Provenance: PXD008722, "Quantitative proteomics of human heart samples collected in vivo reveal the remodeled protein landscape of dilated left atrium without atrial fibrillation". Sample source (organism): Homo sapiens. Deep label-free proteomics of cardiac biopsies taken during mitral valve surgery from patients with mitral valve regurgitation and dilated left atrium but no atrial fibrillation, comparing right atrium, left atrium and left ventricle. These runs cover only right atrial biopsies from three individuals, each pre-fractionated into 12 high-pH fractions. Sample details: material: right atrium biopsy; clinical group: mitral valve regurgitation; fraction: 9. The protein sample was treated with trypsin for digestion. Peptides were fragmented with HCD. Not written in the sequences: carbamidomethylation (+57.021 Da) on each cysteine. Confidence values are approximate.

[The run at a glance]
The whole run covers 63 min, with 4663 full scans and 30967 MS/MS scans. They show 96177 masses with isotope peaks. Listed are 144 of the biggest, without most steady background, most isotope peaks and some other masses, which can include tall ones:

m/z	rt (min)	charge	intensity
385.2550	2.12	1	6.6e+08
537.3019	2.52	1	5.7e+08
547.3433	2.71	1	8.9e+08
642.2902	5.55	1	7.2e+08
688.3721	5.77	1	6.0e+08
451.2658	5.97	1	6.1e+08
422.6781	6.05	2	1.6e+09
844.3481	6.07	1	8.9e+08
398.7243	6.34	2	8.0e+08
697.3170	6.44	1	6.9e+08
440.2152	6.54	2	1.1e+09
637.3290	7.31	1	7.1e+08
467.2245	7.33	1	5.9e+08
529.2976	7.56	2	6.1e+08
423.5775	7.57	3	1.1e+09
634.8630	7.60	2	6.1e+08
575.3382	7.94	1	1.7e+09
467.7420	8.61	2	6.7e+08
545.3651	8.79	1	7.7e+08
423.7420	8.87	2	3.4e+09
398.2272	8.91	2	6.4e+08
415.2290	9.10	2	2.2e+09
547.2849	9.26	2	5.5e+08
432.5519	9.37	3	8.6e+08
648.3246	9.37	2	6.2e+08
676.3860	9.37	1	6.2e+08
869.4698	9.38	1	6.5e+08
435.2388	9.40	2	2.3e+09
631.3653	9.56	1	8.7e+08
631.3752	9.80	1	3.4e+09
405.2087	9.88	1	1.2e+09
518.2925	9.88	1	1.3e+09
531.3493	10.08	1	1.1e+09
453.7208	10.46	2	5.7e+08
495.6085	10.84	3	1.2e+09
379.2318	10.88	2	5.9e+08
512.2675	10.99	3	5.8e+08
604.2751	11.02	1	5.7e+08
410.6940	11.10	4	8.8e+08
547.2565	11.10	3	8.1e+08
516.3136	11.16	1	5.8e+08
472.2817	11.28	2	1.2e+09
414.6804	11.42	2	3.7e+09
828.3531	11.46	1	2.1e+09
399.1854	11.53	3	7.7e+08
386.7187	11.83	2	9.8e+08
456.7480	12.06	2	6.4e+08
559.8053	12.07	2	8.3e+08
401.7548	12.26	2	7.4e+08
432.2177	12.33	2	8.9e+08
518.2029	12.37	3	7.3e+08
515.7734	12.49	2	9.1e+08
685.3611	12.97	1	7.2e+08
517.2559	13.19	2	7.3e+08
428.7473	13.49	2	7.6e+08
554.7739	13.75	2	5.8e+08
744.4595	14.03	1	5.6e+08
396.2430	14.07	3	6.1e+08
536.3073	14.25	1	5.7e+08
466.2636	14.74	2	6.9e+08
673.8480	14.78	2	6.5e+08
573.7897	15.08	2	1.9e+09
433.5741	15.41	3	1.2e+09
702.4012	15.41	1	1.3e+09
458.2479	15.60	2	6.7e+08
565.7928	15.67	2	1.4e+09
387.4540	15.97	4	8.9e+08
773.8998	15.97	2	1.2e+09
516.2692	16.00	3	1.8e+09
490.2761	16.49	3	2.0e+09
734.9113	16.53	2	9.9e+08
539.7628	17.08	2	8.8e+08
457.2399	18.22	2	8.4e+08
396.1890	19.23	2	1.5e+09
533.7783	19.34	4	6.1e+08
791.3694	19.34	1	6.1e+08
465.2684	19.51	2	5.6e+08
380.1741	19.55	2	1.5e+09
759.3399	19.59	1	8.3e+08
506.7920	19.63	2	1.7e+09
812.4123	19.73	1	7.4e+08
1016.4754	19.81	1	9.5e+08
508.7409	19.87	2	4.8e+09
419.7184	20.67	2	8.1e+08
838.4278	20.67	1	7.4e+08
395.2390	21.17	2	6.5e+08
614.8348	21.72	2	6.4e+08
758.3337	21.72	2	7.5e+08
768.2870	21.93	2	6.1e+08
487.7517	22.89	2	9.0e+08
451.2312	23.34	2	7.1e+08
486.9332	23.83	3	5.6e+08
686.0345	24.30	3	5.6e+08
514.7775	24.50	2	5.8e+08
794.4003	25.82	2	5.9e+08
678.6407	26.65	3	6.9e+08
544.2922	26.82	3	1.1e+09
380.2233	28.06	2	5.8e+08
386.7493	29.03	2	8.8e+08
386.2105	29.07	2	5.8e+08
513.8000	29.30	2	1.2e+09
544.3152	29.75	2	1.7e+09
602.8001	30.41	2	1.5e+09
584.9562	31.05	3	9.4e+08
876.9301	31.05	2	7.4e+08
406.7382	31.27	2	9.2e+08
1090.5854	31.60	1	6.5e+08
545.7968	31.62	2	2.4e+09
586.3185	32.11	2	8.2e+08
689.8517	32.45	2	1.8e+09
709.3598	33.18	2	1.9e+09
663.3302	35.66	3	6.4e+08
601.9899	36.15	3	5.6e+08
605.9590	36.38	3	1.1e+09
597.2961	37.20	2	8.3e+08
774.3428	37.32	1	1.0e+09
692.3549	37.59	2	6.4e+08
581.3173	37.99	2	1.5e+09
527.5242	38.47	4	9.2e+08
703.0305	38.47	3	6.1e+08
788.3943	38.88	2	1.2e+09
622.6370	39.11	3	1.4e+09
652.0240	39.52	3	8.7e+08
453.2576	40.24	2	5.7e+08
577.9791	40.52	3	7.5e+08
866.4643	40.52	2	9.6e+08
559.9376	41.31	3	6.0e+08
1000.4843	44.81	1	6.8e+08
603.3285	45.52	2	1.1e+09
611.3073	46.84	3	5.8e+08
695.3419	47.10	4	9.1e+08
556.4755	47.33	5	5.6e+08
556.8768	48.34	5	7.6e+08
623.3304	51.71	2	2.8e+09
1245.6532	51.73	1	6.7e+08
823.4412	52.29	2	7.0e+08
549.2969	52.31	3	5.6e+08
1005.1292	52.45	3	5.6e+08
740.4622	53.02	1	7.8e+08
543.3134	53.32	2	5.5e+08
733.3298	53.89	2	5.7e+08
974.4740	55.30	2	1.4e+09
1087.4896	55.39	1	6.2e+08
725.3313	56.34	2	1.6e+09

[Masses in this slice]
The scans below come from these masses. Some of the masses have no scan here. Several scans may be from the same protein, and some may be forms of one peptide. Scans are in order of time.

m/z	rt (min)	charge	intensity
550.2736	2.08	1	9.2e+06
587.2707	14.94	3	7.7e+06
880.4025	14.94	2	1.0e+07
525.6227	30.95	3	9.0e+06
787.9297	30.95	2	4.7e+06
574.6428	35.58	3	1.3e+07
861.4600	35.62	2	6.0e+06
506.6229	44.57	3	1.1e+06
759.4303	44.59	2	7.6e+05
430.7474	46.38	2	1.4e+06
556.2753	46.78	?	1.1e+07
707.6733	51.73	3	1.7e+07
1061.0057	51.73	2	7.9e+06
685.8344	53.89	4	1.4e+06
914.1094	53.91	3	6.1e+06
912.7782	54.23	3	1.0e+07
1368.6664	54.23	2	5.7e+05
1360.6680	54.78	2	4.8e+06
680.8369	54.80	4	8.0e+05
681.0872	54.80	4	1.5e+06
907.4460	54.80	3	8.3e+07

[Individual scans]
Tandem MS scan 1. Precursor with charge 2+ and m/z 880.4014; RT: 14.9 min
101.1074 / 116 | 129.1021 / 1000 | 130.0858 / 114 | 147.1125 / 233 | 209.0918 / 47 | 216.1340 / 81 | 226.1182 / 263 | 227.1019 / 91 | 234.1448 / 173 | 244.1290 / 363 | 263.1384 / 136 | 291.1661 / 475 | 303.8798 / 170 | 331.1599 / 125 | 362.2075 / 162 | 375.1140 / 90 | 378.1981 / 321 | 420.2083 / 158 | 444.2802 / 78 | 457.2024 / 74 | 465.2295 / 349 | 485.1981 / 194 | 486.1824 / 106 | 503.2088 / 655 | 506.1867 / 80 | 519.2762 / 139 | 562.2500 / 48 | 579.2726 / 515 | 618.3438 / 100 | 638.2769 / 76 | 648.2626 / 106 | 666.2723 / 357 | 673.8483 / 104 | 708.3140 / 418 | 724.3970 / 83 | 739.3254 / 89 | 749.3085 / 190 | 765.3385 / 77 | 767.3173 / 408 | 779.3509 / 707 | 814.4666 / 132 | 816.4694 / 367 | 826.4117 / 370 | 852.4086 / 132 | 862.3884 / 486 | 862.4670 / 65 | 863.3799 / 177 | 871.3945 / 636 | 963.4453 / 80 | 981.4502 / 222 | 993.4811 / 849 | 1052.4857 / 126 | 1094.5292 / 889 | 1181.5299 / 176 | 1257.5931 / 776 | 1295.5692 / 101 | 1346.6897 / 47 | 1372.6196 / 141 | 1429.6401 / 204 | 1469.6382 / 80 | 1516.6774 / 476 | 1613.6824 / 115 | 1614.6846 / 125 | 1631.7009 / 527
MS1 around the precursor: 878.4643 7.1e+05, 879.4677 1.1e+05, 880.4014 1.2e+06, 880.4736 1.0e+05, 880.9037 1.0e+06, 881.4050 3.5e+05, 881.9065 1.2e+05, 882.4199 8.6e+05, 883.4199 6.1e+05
Leading candidate: KDSGDYTITAENSSGSK
Estimated confidence: 99%
Peak labels: 129.1021 (y1-H2O) | 1094.5292 (y11) | 993.4811 (y10) | 1257.5931 (y12) | 779.3509 (y8) | 503.2088 (b5) | 871.3945 (precursor-H2O++) | 1631.7009 (y16) | 579.2726 (y6) | 862.3884 (b8-H2O) | 1516.6774 (y15) | 291.1661 (y3) | 708.3140 (y7) | 767.3173 (b7) | 244.1290 (b2) | 666.2723 (b6) | 465.2295 (y5) | 378.1981 (y4) | 226.1182 (b2-H2O) | 147.1125 (y1) | 981.4502 (b9) | 1429.6401 (y14) | 485.1981 (b5-H2O) | 749.3085 (b7-H2O) | 863.3799 (b8-NH3) | 1181.5299 (b11) | 234.1448 (y2) | 1372.6196 (y13) | 1052.4857 (b10) | 331.1599 (b3) | 1614.6846 (y16-NH3) | 101.1074 (a1) | 1613.6824 (b16) | 130.0858 (y1-NH3) | 648.2626 (b6-H2O) | 486.1824 (b5-NH3) | 1295.5692 (b12) | 227.1019 (b2-NH3) | 375.1140 (int. DSGD) | 739.3254 (a7) | 216.1340 (a2) | 1469.6382 (b14) | 963.4453 (b9-H2O) | 638.2769 (a6) | 562.2500 (y6-NH3)

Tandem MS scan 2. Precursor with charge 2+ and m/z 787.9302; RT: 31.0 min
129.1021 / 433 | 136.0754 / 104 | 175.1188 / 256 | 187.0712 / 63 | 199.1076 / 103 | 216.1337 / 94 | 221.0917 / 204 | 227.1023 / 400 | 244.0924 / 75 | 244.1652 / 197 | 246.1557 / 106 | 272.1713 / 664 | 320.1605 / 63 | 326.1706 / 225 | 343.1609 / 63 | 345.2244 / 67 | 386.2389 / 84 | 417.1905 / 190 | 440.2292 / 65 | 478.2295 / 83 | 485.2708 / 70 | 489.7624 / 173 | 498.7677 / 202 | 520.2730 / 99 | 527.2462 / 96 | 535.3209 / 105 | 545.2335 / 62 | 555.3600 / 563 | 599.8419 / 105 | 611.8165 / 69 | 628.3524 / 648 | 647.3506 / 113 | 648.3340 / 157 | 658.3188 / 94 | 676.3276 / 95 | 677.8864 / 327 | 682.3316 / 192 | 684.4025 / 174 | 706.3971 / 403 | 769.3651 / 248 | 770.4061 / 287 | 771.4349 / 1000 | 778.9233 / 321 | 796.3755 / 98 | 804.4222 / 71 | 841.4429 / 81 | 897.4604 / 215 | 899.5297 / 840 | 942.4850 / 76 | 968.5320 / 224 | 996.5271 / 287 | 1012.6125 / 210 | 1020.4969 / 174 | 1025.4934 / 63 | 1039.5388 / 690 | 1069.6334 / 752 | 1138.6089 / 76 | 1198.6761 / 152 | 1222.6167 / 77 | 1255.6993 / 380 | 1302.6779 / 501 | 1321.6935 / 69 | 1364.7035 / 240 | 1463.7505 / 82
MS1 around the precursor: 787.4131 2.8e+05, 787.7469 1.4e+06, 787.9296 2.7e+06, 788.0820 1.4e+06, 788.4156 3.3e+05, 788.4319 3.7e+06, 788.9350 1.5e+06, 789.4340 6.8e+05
Leading candidate: YGVGEGLKSEPIVAR
Estimated confidence: 99%
Peak labels: 771.4349 (y7) | 899.5297 (y8) | 1069.6334 (y10) | 628.3524 (y12++) | 555.3600 (y5) | 706.3971 (y14++) | 227.1023 (int. EP) | 1255.6993 (y12) | 677.8864 (y13++) | 778.9233 (precursor-H2O++) | 175.1188 (y1) | 1012.6125 (y9) | 221.0917 (b2) | 684.4025 (y6) | 1020.4969 (b10) | 648.3340 (a7) | 1198.6761 (y11) | 246.1557 (y2) | 599.8419 (y11++) | 535.3209 (y10++) | 136.0754 (immonium Y) | 199.1076 (int. EP-CO) | 676.3276 (b7) | 658.3188 (b7-H2O) | 216.1337 (int. KS) | 386.2389 (int. GLKS) | 244.0924 (int. GEG) | 804.4222 (b8) | 345.2244 (y3) | 187.0712 (int. GE) | 320.1605 (b3) | 343.1609 (int. GVGE) | 545.2335 (b6-H2O)

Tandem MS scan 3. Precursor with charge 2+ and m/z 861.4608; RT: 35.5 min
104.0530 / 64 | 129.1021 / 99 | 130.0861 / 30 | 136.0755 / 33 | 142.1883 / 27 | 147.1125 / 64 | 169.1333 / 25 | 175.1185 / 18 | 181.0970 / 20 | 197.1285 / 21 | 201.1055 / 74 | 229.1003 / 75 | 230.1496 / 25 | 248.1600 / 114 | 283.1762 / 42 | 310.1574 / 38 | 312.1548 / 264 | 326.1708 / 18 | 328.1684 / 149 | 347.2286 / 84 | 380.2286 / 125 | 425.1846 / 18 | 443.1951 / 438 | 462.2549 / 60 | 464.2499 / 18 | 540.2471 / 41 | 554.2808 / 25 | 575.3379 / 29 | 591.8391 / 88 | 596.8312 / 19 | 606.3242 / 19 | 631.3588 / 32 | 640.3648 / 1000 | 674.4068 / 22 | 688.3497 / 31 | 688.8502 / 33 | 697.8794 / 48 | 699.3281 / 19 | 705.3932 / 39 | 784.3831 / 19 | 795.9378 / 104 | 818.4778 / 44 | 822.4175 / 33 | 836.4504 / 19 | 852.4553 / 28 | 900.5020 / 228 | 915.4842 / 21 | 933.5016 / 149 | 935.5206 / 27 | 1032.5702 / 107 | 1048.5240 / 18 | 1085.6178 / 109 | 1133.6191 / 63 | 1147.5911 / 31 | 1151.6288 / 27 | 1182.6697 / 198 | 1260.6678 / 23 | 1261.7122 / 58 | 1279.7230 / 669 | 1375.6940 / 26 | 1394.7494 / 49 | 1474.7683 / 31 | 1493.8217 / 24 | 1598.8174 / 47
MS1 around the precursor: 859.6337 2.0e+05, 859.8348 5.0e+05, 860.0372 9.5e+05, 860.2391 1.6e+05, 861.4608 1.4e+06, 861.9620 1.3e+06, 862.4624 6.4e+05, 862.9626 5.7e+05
Leading candidate: MPVDPPGKPEVIDVTK
Estimated confidence: 99%
Peak labels: 640.3648 (y12++) | 1279.7230 (y12) | 443.1951 (b4) | 312.1548 (int. PVD) | 900.5020 (y8) | 1182.6697 (y11) | 328.1684 (b3) | 380.2286 (int. PPGK) | 248.1600 (y2) | 1085.6178 (y10) | 795.9378 (y15++) | 129.1021 (y1-H2O) | 591.8391 (y11++) | 347.2286 (y3) | 229.1003 (b2) | 201.1055 (a2) | 147.1125 (y1) | 104.0530 (immonium M) | 462.2549 (y4) | 1261.7122 (y12-H2O) | 1394.7494 (y13) | 697.8794 (y13++) | 283.1762 (int. PGK) | 540.2471 (b5) | 310.1574 (b3-H2O) | 688.8502 (b13++ M+1) | 822.4175 (b8) | 631.3588 (y12-H2O++) | 1474.7683 (b14) | 688.3497 (b13++) | 130.0861 (y1-NH3) | 575.3379 (y5) | 852.4553 (precursor-H2O++) | 1375.6940 (b13) | 169.1333 (int. PV-CO) | 554.2808 (int. PEVID) | 230.1496 (y2-H2O) | 1493.8217 (y14) | 1260.6678 (b12) | 674.4068 (y6) | 197.1285 (int. PV) | 606.3242 (int. PPGKPE) | 425.1846 (b4-H2O) | 326.1708 (int. PEV)

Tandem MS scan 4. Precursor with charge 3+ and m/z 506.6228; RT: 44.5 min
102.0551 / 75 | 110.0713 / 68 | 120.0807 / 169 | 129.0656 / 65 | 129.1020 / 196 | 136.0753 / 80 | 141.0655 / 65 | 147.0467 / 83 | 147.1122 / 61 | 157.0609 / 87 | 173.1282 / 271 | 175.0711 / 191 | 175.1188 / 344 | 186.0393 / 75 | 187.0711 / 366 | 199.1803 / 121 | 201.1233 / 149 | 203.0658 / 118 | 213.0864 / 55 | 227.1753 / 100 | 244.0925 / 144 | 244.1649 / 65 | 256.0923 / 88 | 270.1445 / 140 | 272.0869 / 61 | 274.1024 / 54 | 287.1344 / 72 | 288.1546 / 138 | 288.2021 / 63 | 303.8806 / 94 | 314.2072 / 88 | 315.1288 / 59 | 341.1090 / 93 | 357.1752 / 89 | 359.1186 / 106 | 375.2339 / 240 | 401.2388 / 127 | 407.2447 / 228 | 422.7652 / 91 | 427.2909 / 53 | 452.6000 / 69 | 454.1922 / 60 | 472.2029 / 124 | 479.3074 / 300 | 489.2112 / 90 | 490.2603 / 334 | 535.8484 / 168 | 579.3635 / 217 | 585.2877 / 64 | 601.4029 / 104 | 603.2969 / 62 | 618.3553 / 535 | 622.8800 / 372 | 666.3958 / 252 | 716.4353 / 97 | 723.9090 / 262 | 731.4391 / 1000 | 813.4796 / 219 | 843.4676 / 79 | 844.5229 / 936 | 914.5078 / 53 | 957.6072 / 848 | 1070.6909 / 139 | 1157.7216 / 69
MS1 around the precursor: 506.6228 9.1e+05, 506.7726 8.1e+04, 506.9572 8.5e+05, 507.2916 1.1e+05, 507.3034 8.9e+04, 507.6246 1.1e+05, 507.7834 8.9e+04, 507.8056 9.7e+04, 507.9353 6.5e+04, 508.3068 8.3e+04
Leading candidate: ADSSSILIIKDVTR
Estimated confidence: 99%
Peak labels: 731.4391 (y6) | 844.5229 (y7) | 957.6072 (y8) | 618.3553 (y5) | 622.8800 (y11++) | 187.0711 (b2) | 175.1188 (y1) | 490.2603 (y4) | 479.3074 (y8++) | 173.1282 (int. SI-CO) | 723.9090 (y13++) | 666.3958 (y12++) | 375.2339 (y3) | 579.3635 (y10++) | 175.0711 (int. SS) | 535.8484 (y9++) | 201.1233 (int. SI) | 270.1445 (int. SSI-H2O) | 1070.6909 (y9) | 288.1546 (int. SSI) | 401.2388 (int. SSIL) | 199.1803 (int. IL-CO) | 203.0658 (int. DS) | 227.1753 (int. IL) | 422.7652 (y7++) | 314.2072 (int. SIL) | 256.0923 (b3-H2O) | 157.0609 (int. SS-H2O) | 1157.7216 (y10) | 274.1024 (b3) | 427.2909 (int. SILI)

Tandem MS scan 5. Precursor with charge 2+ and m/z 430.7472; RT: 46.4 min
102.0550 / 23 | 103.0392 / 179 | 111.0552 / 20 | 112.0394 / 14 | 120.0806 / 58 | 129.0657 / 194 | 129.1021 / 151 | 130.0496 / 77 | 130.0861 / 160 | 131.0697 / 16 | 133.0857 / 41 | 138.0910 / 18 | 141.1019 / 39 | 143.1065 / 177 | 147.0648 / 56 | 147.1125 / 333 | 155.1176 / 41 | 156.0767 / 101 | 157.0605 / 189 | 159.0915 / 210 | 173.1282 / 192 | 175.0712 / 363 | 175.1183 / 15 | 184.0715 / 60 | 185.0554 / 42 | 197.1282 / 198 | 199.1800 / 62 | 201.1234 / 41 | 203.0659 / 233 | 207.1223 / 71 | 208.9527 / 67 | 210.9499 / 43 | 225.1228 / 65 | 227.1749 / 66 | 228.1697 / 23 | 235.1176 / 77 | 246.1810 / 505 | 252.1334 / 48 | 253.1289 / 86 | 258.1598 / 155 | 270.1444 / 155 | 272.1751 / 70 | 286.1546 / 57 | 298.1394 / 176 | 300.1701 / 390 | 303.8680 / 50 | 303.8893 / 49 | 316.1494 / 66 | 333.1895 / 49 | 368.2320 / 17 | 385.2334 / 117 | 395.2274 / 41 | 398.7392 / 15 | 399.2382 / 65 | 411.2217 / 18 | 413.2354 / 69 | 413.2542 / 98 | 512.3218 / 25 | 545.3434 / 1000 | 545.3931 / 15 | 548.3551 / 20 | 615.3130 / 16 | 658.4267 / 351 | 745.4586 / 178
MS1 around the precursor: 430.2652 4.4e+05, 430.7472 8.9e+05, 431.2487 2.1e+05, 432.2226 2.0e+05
Leading candidate: N(deam)SLLWVK
Estimated confidence: 50%
Next best: N(deam)SILWVK [50%]
The sequence fits with Ile and with Leu.
Peak labels for the first candidate: 545.3434 (y4) | 246.1810 (y2) | 300.1701 (int. LW) | 175.0712 (a2) | 658.4267 (y5) | 147.1125 (y1) | 203.0659 (b2) | 159.0915 (immonium W) | 173.1282 (int. SL-CO) | 745.4586 (y6) | 298.1394 (b3-H2O) | 130.0861 (y1-NH3) | 258.1598 (int. WV-CO) | 129.1021 (y1-H2O) | 413.2542 (int. LLW) | 272.1751 (int. LW-CO) | 316.1494 (b3) | 227.1749 (int. LL) | 399.2382 (int. LWV) | 199.1800 (int. LL-CO) | 286.1546 (int. WV) | 185.0554 (b2-H2O) | 201.1234 (int. SL) | 512.3218 (int. LLWV) | 228.1697 (y2-H2O) | 411.2217 (b4-H2O) | 615.3130 (b5)

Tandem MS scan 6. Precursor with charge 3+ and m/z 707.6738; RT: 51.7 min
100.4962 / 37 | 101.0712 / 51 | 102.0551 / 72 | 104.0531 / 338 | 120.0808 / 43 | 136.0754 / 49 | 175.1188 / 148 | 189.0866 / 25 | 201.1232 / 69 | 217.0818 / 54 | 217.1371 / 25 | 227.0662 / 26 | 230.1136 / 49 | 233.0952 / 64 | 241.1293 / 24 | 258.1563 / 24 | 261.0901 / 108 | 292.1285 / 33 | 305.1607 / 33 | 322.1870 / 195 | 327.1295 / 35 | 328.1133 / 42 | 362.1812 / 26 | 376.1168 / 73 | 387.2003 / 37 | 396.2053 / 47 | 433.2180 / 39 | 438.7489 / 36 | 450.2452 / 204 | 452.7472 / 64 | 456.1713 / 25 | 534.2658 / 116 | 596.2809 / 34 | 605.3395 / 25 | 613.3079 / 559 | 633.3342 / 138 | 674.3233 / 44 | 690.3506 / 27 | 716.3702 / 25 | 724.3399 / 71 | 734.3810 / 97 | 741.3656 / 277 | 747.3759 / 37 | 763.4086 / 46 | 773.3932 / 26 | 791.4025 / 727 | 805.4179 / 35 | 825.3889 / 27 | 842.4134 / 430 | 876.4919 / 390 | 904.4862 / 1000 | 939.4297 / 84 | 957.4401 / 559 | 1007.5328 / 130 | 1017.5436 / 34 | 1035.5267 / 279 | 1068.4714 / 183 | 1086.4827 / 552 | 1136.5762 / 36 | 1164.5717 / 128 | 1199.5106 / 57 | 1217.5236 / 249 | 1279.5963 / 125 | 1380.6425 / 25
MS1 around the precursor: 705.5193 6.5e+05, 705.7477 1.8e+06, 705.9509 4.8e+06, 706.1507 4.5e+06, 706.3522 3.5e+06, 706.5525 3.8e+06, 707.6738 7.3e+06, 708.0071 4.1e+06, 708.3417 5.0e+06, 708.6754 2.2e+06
Leading candidate: TRFEVTGLMEDTQYQFR
Estimated confidence: 99%
Peak labels: 904.4862 (b8) | 791.4025 (b7) | 613.3079 (y4) | 957.4401 (y7) | 1086.4827 (y8) | 842.4134 (y6) | 876.4919 (a8) | 104.0531 (immonium M) | 1035.5267 (b9) | 741.3656 (y5) | 1217.5236 (y9) | 450.2452 (y3) | 322.1870 (y2) | 1068.4714 (y8-H2O) | 175.1188 (y1) | 633.3342 (b5) | 1007.5328 (a9) | 1164.5717 (b10) | 1279.5963 (b11) | 534.2658 (b4) | 261.0901 (int. ME) | 734.3810 (b6) | 939.4297 (y7-H2O) | 376.1168 (int. MED) | 102.0551 (immonium E) | 724.3399 (y5-NH3) | 201.1232 (int. VT) | 452.7472 (b8++) | 233.0952 (int. ME-CO) | 1199.5106 (y9-H2O) | 217.0818 (int. DT) | 101.0712 (immonium Q) | 230.1136 (int. TQ) | 136.0754 (immonium Y) | 396.2053 (b7++) | 763.4086 (a7) | 120.0808 (immonium F) | 433.2180 (y3-NH3) | 387.2003 (b7-H2O++) | 1136.5762 (a10) | 596.2809 (y4-NH3) | 305.1607 (y2-NH3) | 292.1285 (int. QY) | 825.3889 (y6-NH3) | 773.3932 (b7-H2O) | 189.0866 (int. DT-CO) | 605.3395 (a5) | 1380.6425 (b12) | 716.3702 (b6-H2O) | 241.1293 (b2-NH3) | 258.1563 (b2)

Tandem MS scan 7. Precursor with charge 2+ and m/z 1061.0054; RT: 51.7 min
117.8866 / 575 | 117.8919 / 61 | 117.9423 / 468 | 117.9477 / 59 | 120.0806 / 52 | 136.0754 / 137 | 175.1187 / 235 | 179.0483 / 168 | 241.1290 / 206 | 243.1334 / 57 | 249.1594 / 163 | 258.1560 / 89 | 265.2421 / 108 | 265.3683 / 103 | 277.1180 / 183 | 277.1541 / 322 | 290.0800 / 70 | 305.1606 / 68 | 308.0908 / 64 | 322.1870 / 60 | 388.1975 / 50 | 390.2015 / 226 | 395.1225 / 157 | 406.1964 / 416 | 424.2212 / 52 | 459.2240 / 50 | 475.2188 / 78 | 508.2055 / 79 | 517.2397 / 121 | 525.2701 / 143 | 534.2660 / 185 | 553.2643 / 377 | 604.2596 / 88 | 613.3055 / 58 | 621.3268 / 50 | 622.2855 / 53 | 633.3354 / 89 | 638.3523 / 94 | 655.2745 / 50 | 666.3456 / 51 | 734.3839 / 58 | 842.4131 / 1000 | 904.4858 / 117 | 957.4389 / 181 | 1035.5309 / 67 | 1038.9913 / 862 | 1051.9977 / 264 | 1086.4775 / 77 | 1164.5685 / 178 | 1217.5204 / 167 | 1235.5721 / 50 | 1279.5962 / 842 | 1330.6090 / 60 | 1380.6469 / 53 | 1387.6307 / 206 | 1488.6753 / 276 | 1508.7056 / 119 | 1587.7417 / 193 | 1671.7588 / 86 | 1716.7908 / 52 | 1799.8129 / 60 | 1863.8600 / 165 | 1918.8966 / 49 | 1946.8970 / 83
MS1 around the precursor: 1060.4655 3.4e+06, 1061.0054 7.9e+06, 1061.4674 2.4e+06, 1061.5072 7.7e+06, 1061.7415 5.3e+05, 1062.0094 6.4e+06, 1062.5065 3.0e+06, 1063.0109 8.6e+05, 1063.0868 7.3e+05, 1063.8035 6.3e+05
The same neutral mass as scan 6, at another charge and at about the same time. The peaks in common include that scan's b12, y1, y2, y4, y6, y7, y8 and y9.
Leading candidate: TRFEVTGLMEDTQYQFR
Estimated confidence: 99%
Peak labels: 842.4131 (y6) | 1279.5962 (b11) | 1488.6753 (y12) | 1051.9977 (precursor-H2O++) | 175.1187 (y1) | 1387.6307 (y11) | 241.1290 (b2-NH3) | 1587.7417 (y13) | 534.2660 (b4) | 277.1180 (int. FE) | 957.4389 (y7) | 1164.5685 (b10) | 1217.5204 (y9) | 1863.8600 (y15) | 136.0754 (immonium Y) | 517.2397 (b4-NH3) | 1508.7056 (b13) | 904.4858 (b8) | 633.3354 (b5) | 258.1560 (b2) | 1671.7588 (b14) | 1946.8970 (b16) | 508.2055 (int. DTQY) | 1086.4775 (y8) | 305.1606 (y2-NH3) | 1035.5309 (b9) | 1799.8129 (b15) | 322.1870 (y2) | 1330.6090 (y10) | 734.3839 (b6) | 613.3055 (y4) | 1380.6469 (b12) | 120.0806 (immonium F) | 1716.7908 (y14) | 388.1975 (b3-NH3) | 1918.8966 (a16)

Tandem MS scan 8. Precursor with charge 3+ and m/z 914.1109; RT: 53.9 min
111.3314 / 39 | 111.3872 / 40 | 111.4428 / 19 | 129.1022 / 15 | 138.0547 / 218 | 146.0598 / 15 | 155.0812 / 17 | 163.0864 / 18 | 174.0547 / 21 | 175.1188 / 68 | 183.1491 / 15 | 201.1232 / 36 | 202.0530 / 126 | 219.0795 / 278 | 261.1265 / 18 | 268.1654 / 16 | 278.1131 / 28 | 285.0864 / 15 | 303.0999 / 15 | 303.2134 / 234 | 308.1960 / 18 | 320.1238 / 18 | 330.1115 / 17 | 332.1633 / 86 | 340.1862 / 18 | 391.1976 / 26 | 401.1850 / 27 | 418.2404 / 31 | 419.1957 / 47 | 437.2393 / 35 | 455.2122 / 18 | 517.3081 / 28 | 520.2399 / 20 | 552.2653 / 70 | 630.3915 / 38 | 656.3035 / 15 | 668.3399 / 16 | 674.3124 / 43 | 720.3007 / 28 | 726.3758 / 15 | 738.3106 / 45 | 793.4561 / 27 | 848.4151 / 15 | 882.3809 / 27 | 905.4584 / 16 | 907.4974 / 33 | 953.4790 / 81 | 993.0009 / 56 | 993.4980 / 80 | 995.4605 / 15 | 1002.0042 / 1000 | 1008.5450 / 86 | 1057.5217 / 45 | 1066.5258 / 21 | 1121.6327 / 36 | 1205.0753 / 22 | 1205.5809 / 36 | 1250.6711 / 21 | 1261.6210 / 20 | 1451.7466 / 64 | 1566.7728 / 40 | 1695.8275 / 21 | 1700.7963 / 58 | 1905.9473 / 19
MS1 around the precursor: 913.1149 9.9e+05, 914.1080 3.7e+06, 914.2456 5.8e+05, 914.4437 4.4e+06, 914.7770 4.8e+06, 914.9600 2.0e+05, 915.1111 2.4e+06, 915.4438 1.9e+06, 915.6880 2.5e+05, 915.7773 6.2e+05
Leading candidate: AM(ox)LSW(kyn)EPPLEDGGSEITNYIVDKR
Estimated confidence: 90%
Peak labels: 1002.0042 (y18++) | 219.0795 (b2) | 303.2134 (y2) | 332.1633 (b3) | 1008.5450 (y8) | 953.4790 (y17++) | 993.4980 (y18-NH3++) | 552.2653 (int. PPLED) | 175.1188 (y1) | 1451.7466 (y13) | 993.0009 (y18-H2O++) | 419.1957 (b4) | 1057.5217 (y19-H2O++) | 738.3106 (b6) | 674.3124 (b6-CH4SO) | 1566.7728 (y14) | 630.3915 (y5) | 1205.5809 (y21++ M+1) | 1121.6327 (y9) | 201.1232 (int. LS) | 437.2393 (int. EPPL) | 907.4974 (y7) | 418.2404 (y3) | 720.3007 (b6-H2O) | 278.1131 (int. SW(kyn)) | 517.3081 (y4) | 793.4561 (y6) | 401.1850 (b4-H2O) | 391.1976 (a4) | 1205.0753 (y21++) | 1695.8275 (y15) | 1250.6711 (y10) | 1066.5258 (y19++) | 1261.6210 (y22++) | 520.2399 (int. LSW(kyn)E) | 1905.9473 (y17) | 308.1960 (int. PPL) | 261.1265 (int. M(ox)L) | 320.1238 (int. W(kyn)E) | 455.2122 (int. PLED) | 340.1862 (int. PLE) | 155.0812 (b2-CH4SO) | 268.1654 (b3-CH4SO) | 726.3758 (y13++) | 848.4151 (y15++)

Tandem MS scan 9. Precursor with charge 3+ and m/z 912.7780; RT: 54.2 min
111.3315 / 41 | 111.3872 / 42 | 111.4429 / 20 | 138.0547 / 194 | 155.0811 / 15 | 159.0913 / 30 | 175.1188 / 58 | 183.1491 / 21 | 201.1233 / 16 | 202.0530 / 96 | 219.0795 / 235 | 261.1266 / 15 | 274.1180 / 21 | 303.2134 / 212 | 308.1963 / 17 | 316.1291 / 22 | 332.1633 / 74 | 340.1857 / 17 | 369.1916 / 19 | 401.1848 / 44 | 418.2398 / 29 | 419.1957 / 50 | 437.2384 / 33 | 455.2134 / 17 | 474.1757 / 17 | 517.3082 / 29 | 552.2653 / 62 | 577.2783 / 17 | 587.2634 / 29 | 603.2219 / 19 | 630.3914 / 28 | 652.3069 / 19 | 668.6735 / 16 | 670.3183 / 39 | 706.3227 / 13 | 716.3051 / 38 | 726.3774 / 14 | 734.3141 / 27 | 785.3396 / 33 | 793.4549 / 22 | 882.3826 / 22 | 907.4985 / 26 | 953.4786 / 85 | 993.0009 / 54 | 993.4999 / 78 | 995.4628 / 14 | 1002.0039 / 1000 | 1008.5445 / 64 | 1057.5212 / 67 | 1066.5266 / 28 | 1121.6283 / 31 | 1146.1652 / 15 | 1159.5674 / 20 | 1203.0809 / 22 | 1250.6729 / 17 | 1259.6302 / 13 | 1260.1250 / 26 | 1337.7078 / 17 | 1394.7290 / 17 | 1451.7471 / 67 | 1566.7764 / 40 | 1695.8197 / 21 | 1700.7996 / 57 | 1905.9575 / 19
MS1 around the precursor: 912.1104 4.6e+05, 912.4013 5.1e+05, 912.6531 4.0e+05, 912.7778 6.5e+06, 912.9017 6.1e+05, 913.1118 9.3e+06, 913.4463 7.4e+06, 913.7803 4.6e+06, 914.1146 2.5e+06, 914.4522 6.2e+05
Against scan 8, the neutral mass is about 4.00 Da lighter. Recurring here: that scan's y13, y13++, y14, y15, y17, y17++, y18++ and y19++. Moved by the same mass, divided by the ion's charge: that scan's b6 to 734.3141, y21++ to 1203.0809, y22++ to 1259.6302.
Leading candidate: AM(ox)LSWEPPLEDGGSEITNYIVDKR
Estimated confidence: 99%
Peak labels: 1002.0039 (y18++) | 219.0795 (b2) | 303.2134 (y2) | 953.4786 (y17++) | 993.4999 (y18-NH3++) | 332.1633 (b3) | 1057.5212 (y19-H2O++) | 1451.7471 (y13) | 1008.5445 (y8) | 552.2653 (int. PPLED) | 175.1188 (y1) | 993.0009 (y18-H2O++) | 419.1957 (b4) | 401.1848 (b4-H2O) | 1566.7764 (y14) | 670.3183 (b6-CH4SO) | 716.3051 (b6-H2O) | 437.2384 (int. EPPL) | 1121.6283 (y9) | 159.0913 (immonium W) | 517.3082 (y4) | 587.2634 (b5-H2O) | 418.2398 (y3) | 630.3914 (y5) | 1066.5266 (y19++) | 734.3141 (b6) | 907.4985 (y7) | 1260.1250 (y22++ M+1) | 1203.0809 (y21++) | 793.4549 (y6) | 316.1291 (int. WE) | 274.1180 (int. SW) | 1695.8197 (y15) | 1159.5674 (y20++) | 1905.9575 (y17) | 1394.7290 (y12) | 308.1963 (int. PPL) | 455.2134 (int. PLED) | 1337.7078 (y11) | 1250.6729 (y10) | 340.1857 (int. PLE) | 201.1233 (int. LS) | 155.0811 (b2-CH4SO) | 261.1266 (int. M(ox)L) | 726.3774 (y13++) | 706.3227 (a6) | 1259.6302 (y22++)

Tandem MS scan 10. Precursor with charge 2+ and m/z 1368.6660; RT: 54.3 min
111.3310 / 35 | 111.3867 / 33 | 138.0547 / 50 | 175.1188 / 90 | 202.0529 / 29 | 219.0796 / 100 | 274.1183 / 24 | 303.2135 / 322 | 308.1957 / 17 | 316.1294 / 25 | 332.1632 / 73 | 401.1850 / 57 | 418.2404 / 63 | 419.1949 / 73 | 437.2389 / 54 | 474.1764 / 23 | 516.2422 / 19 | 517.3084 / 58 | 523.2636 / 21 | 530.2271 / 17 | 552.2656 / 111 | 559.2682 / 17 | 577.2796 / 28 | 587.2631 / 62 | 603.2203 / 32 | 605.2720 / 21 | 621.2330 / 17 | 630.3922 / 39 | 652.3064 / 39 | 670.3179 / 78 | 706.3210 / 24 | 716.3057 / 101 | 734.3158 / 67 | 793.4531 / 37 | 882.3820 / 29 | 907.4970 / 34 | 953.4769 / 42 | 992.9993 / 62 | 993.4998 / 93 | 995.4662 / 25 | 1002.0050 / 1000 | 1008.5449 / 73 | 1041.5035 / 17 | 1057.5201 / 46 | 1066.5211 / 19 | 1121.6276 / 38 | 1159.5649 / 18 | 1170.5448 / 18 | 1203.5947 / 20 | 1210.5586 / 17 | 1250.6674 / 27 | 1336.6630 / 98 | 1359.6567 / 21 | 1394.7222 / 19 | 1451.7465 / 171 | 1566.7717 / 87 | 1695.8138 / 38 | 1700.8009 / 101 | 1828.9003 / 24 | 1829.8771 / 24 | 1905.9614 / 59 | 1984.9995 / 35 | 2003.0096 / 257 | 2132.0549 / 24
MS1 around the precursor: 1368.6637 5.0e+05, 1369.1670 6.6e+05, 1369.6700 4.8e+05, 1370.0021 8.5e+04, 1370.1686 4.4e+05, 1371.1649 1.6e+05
The same neutral mass as scan 9, in a different charge state and at about the same time. The peaks in common include that scan's y13, y14, y15, y17, y17++, y18++, y19++ and y20++.
Leading candidate: AM(ox)LSWEPPLEDGGSEITNYIVDKR
Estimated confidence: 99%
Peak labels: 1002.0050 (y18++) | 303.2135 (y2) | 2003.0096 (y18) | 1451.7465 (y13) | 552.2656 (int. PPLED) | 716.3057 (b6-H2O) | 219.0796 (b2) | 1336.6630 (precursor-CH4SO++) | 993.4998 (y18-NH3++) | 175.1188 (y1) | 1566.7717 (y14) | 670.3179 (b6-CH4SO) | 419.1949 (b4) | 1008.5449 (y8) | 332.1632 (b3) | 734.3158 (b6) | 418.2404 (y3) | 992.9993 (y18-H2O++) | 587.2631 (b5-H2O) | 1905.9614 (y17) | 517.3084 (y4) | 401.1850 (b4-H2O) | 437.2389 (int. EPPL) | 1057.5201 (y19-H2O++) | 953.4769 (y17++) | 630.3922 (y5) | 1695.8138 (y15) | 1121.6276 (y9) | 793.4531 (y6) | 1984.9995 (y18-H2O) | 907.4970 (y7) | 577.2796 (a5) | 1250.6674 (y10) | 316.1294 (int. WE) | 2132.0549 (y19) | 706.3210 (a6) | 274.1183 (int. SW) | 1359.6567 (precursor-H2O++) | 605.2720 (b5) | 1066.5211 (y19++) | 516.2422 (int. LSWE) | 1394.7222 (y12) | 1170.5448 (b10) | 1159.5649 (y20++) | 308.1957 (int. PPL) | 1041.5035 (b9)

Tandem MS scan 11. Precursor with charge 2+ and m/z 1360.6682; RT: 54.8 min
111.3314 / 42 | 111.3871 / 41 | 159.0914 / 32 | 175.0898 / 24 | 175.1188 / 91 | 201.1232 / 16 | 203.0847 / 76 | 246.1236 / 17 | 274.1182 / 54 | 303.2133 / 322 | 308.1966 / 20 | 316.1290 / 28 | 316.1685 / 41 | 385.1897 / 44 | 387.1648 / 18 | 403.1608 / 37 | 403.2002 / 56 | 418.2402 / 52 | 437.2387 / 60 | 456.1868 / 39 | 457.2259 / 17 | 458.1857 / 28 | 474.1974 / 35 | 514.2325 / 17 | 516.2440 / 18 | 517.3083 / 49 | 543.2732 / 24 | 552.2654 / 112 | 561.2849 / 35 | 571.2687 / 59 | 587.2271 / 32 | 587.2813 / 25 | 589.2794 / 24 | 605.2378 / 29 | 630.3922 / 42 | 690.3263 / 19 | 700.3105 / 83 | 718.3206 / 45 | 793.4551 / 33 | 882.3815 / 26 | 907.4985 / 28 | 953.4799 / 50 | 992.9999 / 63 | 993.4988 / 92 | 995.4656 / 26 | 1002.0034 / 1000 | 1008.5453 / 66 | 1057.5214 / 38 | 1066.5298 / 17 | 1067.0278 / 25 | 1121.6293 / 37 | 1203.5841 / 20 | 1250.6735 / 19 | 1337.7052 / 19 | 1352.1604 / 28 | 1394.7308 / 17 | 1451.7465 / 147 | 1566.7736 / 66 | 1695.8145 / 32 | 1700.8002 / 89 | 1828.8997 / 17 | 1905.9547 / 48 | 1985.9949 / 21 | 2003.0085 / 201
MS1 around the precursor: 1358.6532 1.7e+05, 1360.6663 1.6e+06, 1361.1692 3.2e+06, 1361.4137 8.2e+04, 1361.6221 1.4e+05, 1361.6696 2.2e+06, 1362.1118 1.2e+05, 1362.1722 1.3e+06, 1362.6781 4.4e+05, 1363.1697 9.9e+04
Against scan 9, this peptide measures about 15.99 Da lighter. Recurring here: scan 9's y12, y13, y14, y15, y17, y17++, y18++ and y19++. Moved by the same mass: that scan's b2 to 203.0847, b3 to 316.1685, b4 to 403.2002, b6 to 718.3206.
Leading candidate: AMLSWEPPLEDGGSEITNYIVDKR
Estimated confidence: 99%
Peak labels: 1002.0034 (y18++) | 303.2133 (y2) | 2003.0085 (y18) | 1451.7465 (y13) | 552.2654 (int. PPLED) | 993.4988 (y18-NH3++) | 175.1188 (y1) | 700.3105 (b6-H2O) | 203.0847 (b2) | 1008.5453 (y8) | 1566.7736 (y14) | 992.9999 (y18-H2O++) | 437.2387 (int. EPPL) | 571.2687 (b5-H2O) | 403.2002 (b4) | 274.1182 (int. SW) | 418.2402 (y3) | 953.4799 (y17++) | 517.3083 (y4) | 1905.9547 (y17) | 718.3206 (b6) | 385.1897 (b4-H2O) | 630.3922 (y5) | 316.1685 (b3) | 1057.5214 (y19-H2O++) | 403.1608 (int. SWE) | 1121.6293 (y9) | 561.2849 (a5) | 793.4551 (y6) | 159.0914 (immonium W) | 1695.8145 (y15) | 316.1290 (int. WE) | 1352.1604 (precursor-NH3++) | 907.4985 (y7) | 1067.0278 (y19++ M+1) | 175.0898 (a2) | 589.2794 (b5) | 1985.9949 (y18-NH3) | 308.1966 (int. PPL) | 1337.7052 (y11) | 1250.6735 (y10) | 690.3263 (a6) | 516.2440 (int. LSWE) | 246.1236 (int. SW-CO) | 1394.7308 (y12) | 1066.5298 (y19++) | 201.1232 (int. LS)

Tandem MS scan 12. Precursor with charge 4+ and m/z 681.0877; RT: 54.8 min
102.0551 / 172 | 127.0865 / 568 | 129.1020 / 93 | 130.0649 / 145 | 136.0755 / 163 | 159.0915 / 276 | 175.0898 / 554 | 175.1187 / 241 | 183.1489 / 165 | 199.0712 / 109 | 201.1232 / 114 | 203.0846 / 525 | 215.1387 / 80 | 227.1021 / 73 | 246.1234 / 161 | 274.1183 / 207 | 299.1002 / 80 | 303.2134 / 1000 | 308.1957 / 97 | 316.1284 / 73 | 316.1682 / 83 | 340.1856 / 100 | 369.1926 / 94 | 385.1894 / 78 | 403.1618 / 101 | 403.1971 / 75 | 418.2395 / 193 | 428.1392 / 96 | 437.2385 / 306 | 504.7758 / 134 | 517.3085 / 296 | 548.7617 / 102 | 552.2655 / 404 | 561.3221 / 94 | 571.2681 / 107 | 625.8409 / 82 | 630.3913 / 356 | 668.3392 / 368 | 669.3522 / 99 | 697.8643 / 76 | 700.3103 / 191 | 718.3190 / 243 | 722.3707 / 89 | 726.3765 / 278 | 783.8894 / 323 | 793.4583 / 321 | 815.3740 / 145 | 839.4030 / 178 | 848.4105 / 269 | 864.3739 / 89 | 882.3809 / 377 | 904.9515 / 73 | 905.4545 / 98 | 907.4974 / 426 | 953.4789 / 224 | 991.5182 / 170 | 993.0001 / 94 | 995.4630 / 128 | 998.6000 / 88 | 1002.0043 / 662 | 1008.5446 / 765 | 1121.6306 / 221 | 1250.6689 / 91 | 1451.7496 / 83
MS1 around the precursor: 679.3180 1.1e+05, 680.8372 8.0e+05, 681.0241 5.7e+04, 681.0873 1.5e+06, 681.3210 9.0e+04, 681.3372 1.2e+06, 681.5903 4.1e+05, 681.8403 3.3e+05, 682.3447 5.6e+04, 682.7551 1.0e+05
Leading candidate: AMLSWEPPLEDGGSEITNYIVDKR with an M+1 precursor
Estimated confidence: 99%
Peak labels: 303.2134 (y2) | 1008.5446 (y8) | 1002.0043 (y18++) | 175.0898 (a2) | 203.0846 (b2) | 907.4974 (y7) | 552.2655 (int. PPLED) | 668.3392 (y18+++) | 630.3913 (y5) | 783.8894 (y14++) | 793.4583 (y6) | 437.2385 (int. EPPL) | 517.3085 (y4) | 726.3765 (y13++) | 159.0915 (immonium W) | 848.4105 (y15++) | 718.3190 (b6) | 175.1187 (y1) | 953.4789 (y17++) | 1121.6306 (y9) | 274.1183 (int. SW) | 418.2395 (y3) | 700.3103 (b6-H2O) | 839.4030 (y15-H2O++) | 102.0551 (immonium E) | 991.5182 (y8-NH3) | 136.0755 (immonium Y) | 246.1234 (int. SW-CO) | 815.3740 (b7) | 504.7758 (y8++) | 201.1232 (int. LS) | 571.2681 (b5-H2O) | 403.1618 (int. SWE) | 340.1856 (int. PLE) | 669.3522 (y11++) | 905.4545 (y16++ M+1) | 308.1957 (int. PPL) | 993.0001 (y18-H2O++) | 561.3221 (y9++) | 1250.6689 (y10) | 316.1682 (b3) | 1451.7496 (y13) | 625.8409 (y10++) | 215.1387 (int. IT) | 385.1894 (b4-H2O) | 697.8643 (y12++) | 403.1971 (b4) | 904.9515 (y16++) | 227.1021 (int. EP) | 316.1284 (int. WE)

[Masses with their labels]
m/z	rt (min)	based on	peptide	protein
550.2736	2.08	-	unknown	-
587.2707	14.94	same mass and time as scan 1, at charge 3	KDSGDYTITAENSSGSK	TTN
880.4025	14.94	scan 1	KDSGDYTITAENSSGSK	TTN
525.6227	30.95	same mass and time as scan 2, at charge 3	YGVGEGLKSEPIVAR	TTN
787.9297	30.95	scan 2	YGVGEGLKSEPIVAR	TTN
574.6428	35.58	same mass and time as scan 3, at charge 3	MPVDPPGKPEVIDVTK	TTN
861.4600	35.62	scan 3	MPVDPPGKPEVIDVTK	TTN
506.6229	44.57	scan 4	ADSSSILIIKDVTR	TTN
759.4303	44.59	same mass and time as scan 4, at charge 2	ADSSSILIIKDVTR	TTN
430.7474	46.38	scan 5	N(deam)SLLWVK (I or L uncertain)	TTN (or a close relative)
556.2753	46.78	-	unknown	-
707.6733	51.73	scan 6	TRFEVTGLMEDTQYQFR	TTN
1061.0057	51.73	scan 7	TRFEVTGLMEDTQYQFR	TTN
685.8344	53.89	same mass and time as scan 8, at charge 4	AM(ox)LSW(kyn)EPPLEDGGSEITNYIVDKR	TTN
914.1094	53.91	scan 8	AM(ox)LSW(kyn)EPPLEDGGSEITNYIVDKR	TTN
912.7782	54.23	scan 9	AM(ox)LSWEPPLEDGGSEITNYIVDKR	TTN
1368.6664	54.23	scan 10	AM(ox)LSWEPPLEDGGSEITNYIVDKR	TTN
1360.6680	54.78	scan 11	AMLSWEPPLEDGGSEITNYIVDKR	TTN
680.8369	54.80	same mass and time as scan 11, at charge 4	AMLSWEPPLEDGGSEITNYIVDKR	TTN
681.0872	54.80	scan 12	AMLSWEPPLEDGGSEITNYIVDKR with an M+1 precursor	TTN
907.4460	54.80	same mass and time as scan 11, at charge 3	AMLSWEPPLEDGGSEITNYIVDKR	TTN

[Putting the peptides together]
- Scans 1, 2, 3, 4, 5, 6, 7, 8, 9, 10, 11 and 12: 7 peptides of Titin (TTN, Q8WZ42). These scans cover residues 19877-19890, 20061-20067, 20115-20130, 20288-20304, 20332-20355, 20574-20590 and 21083-21097 of its 34350 residues. 1 of the peptides could also come from a close relative.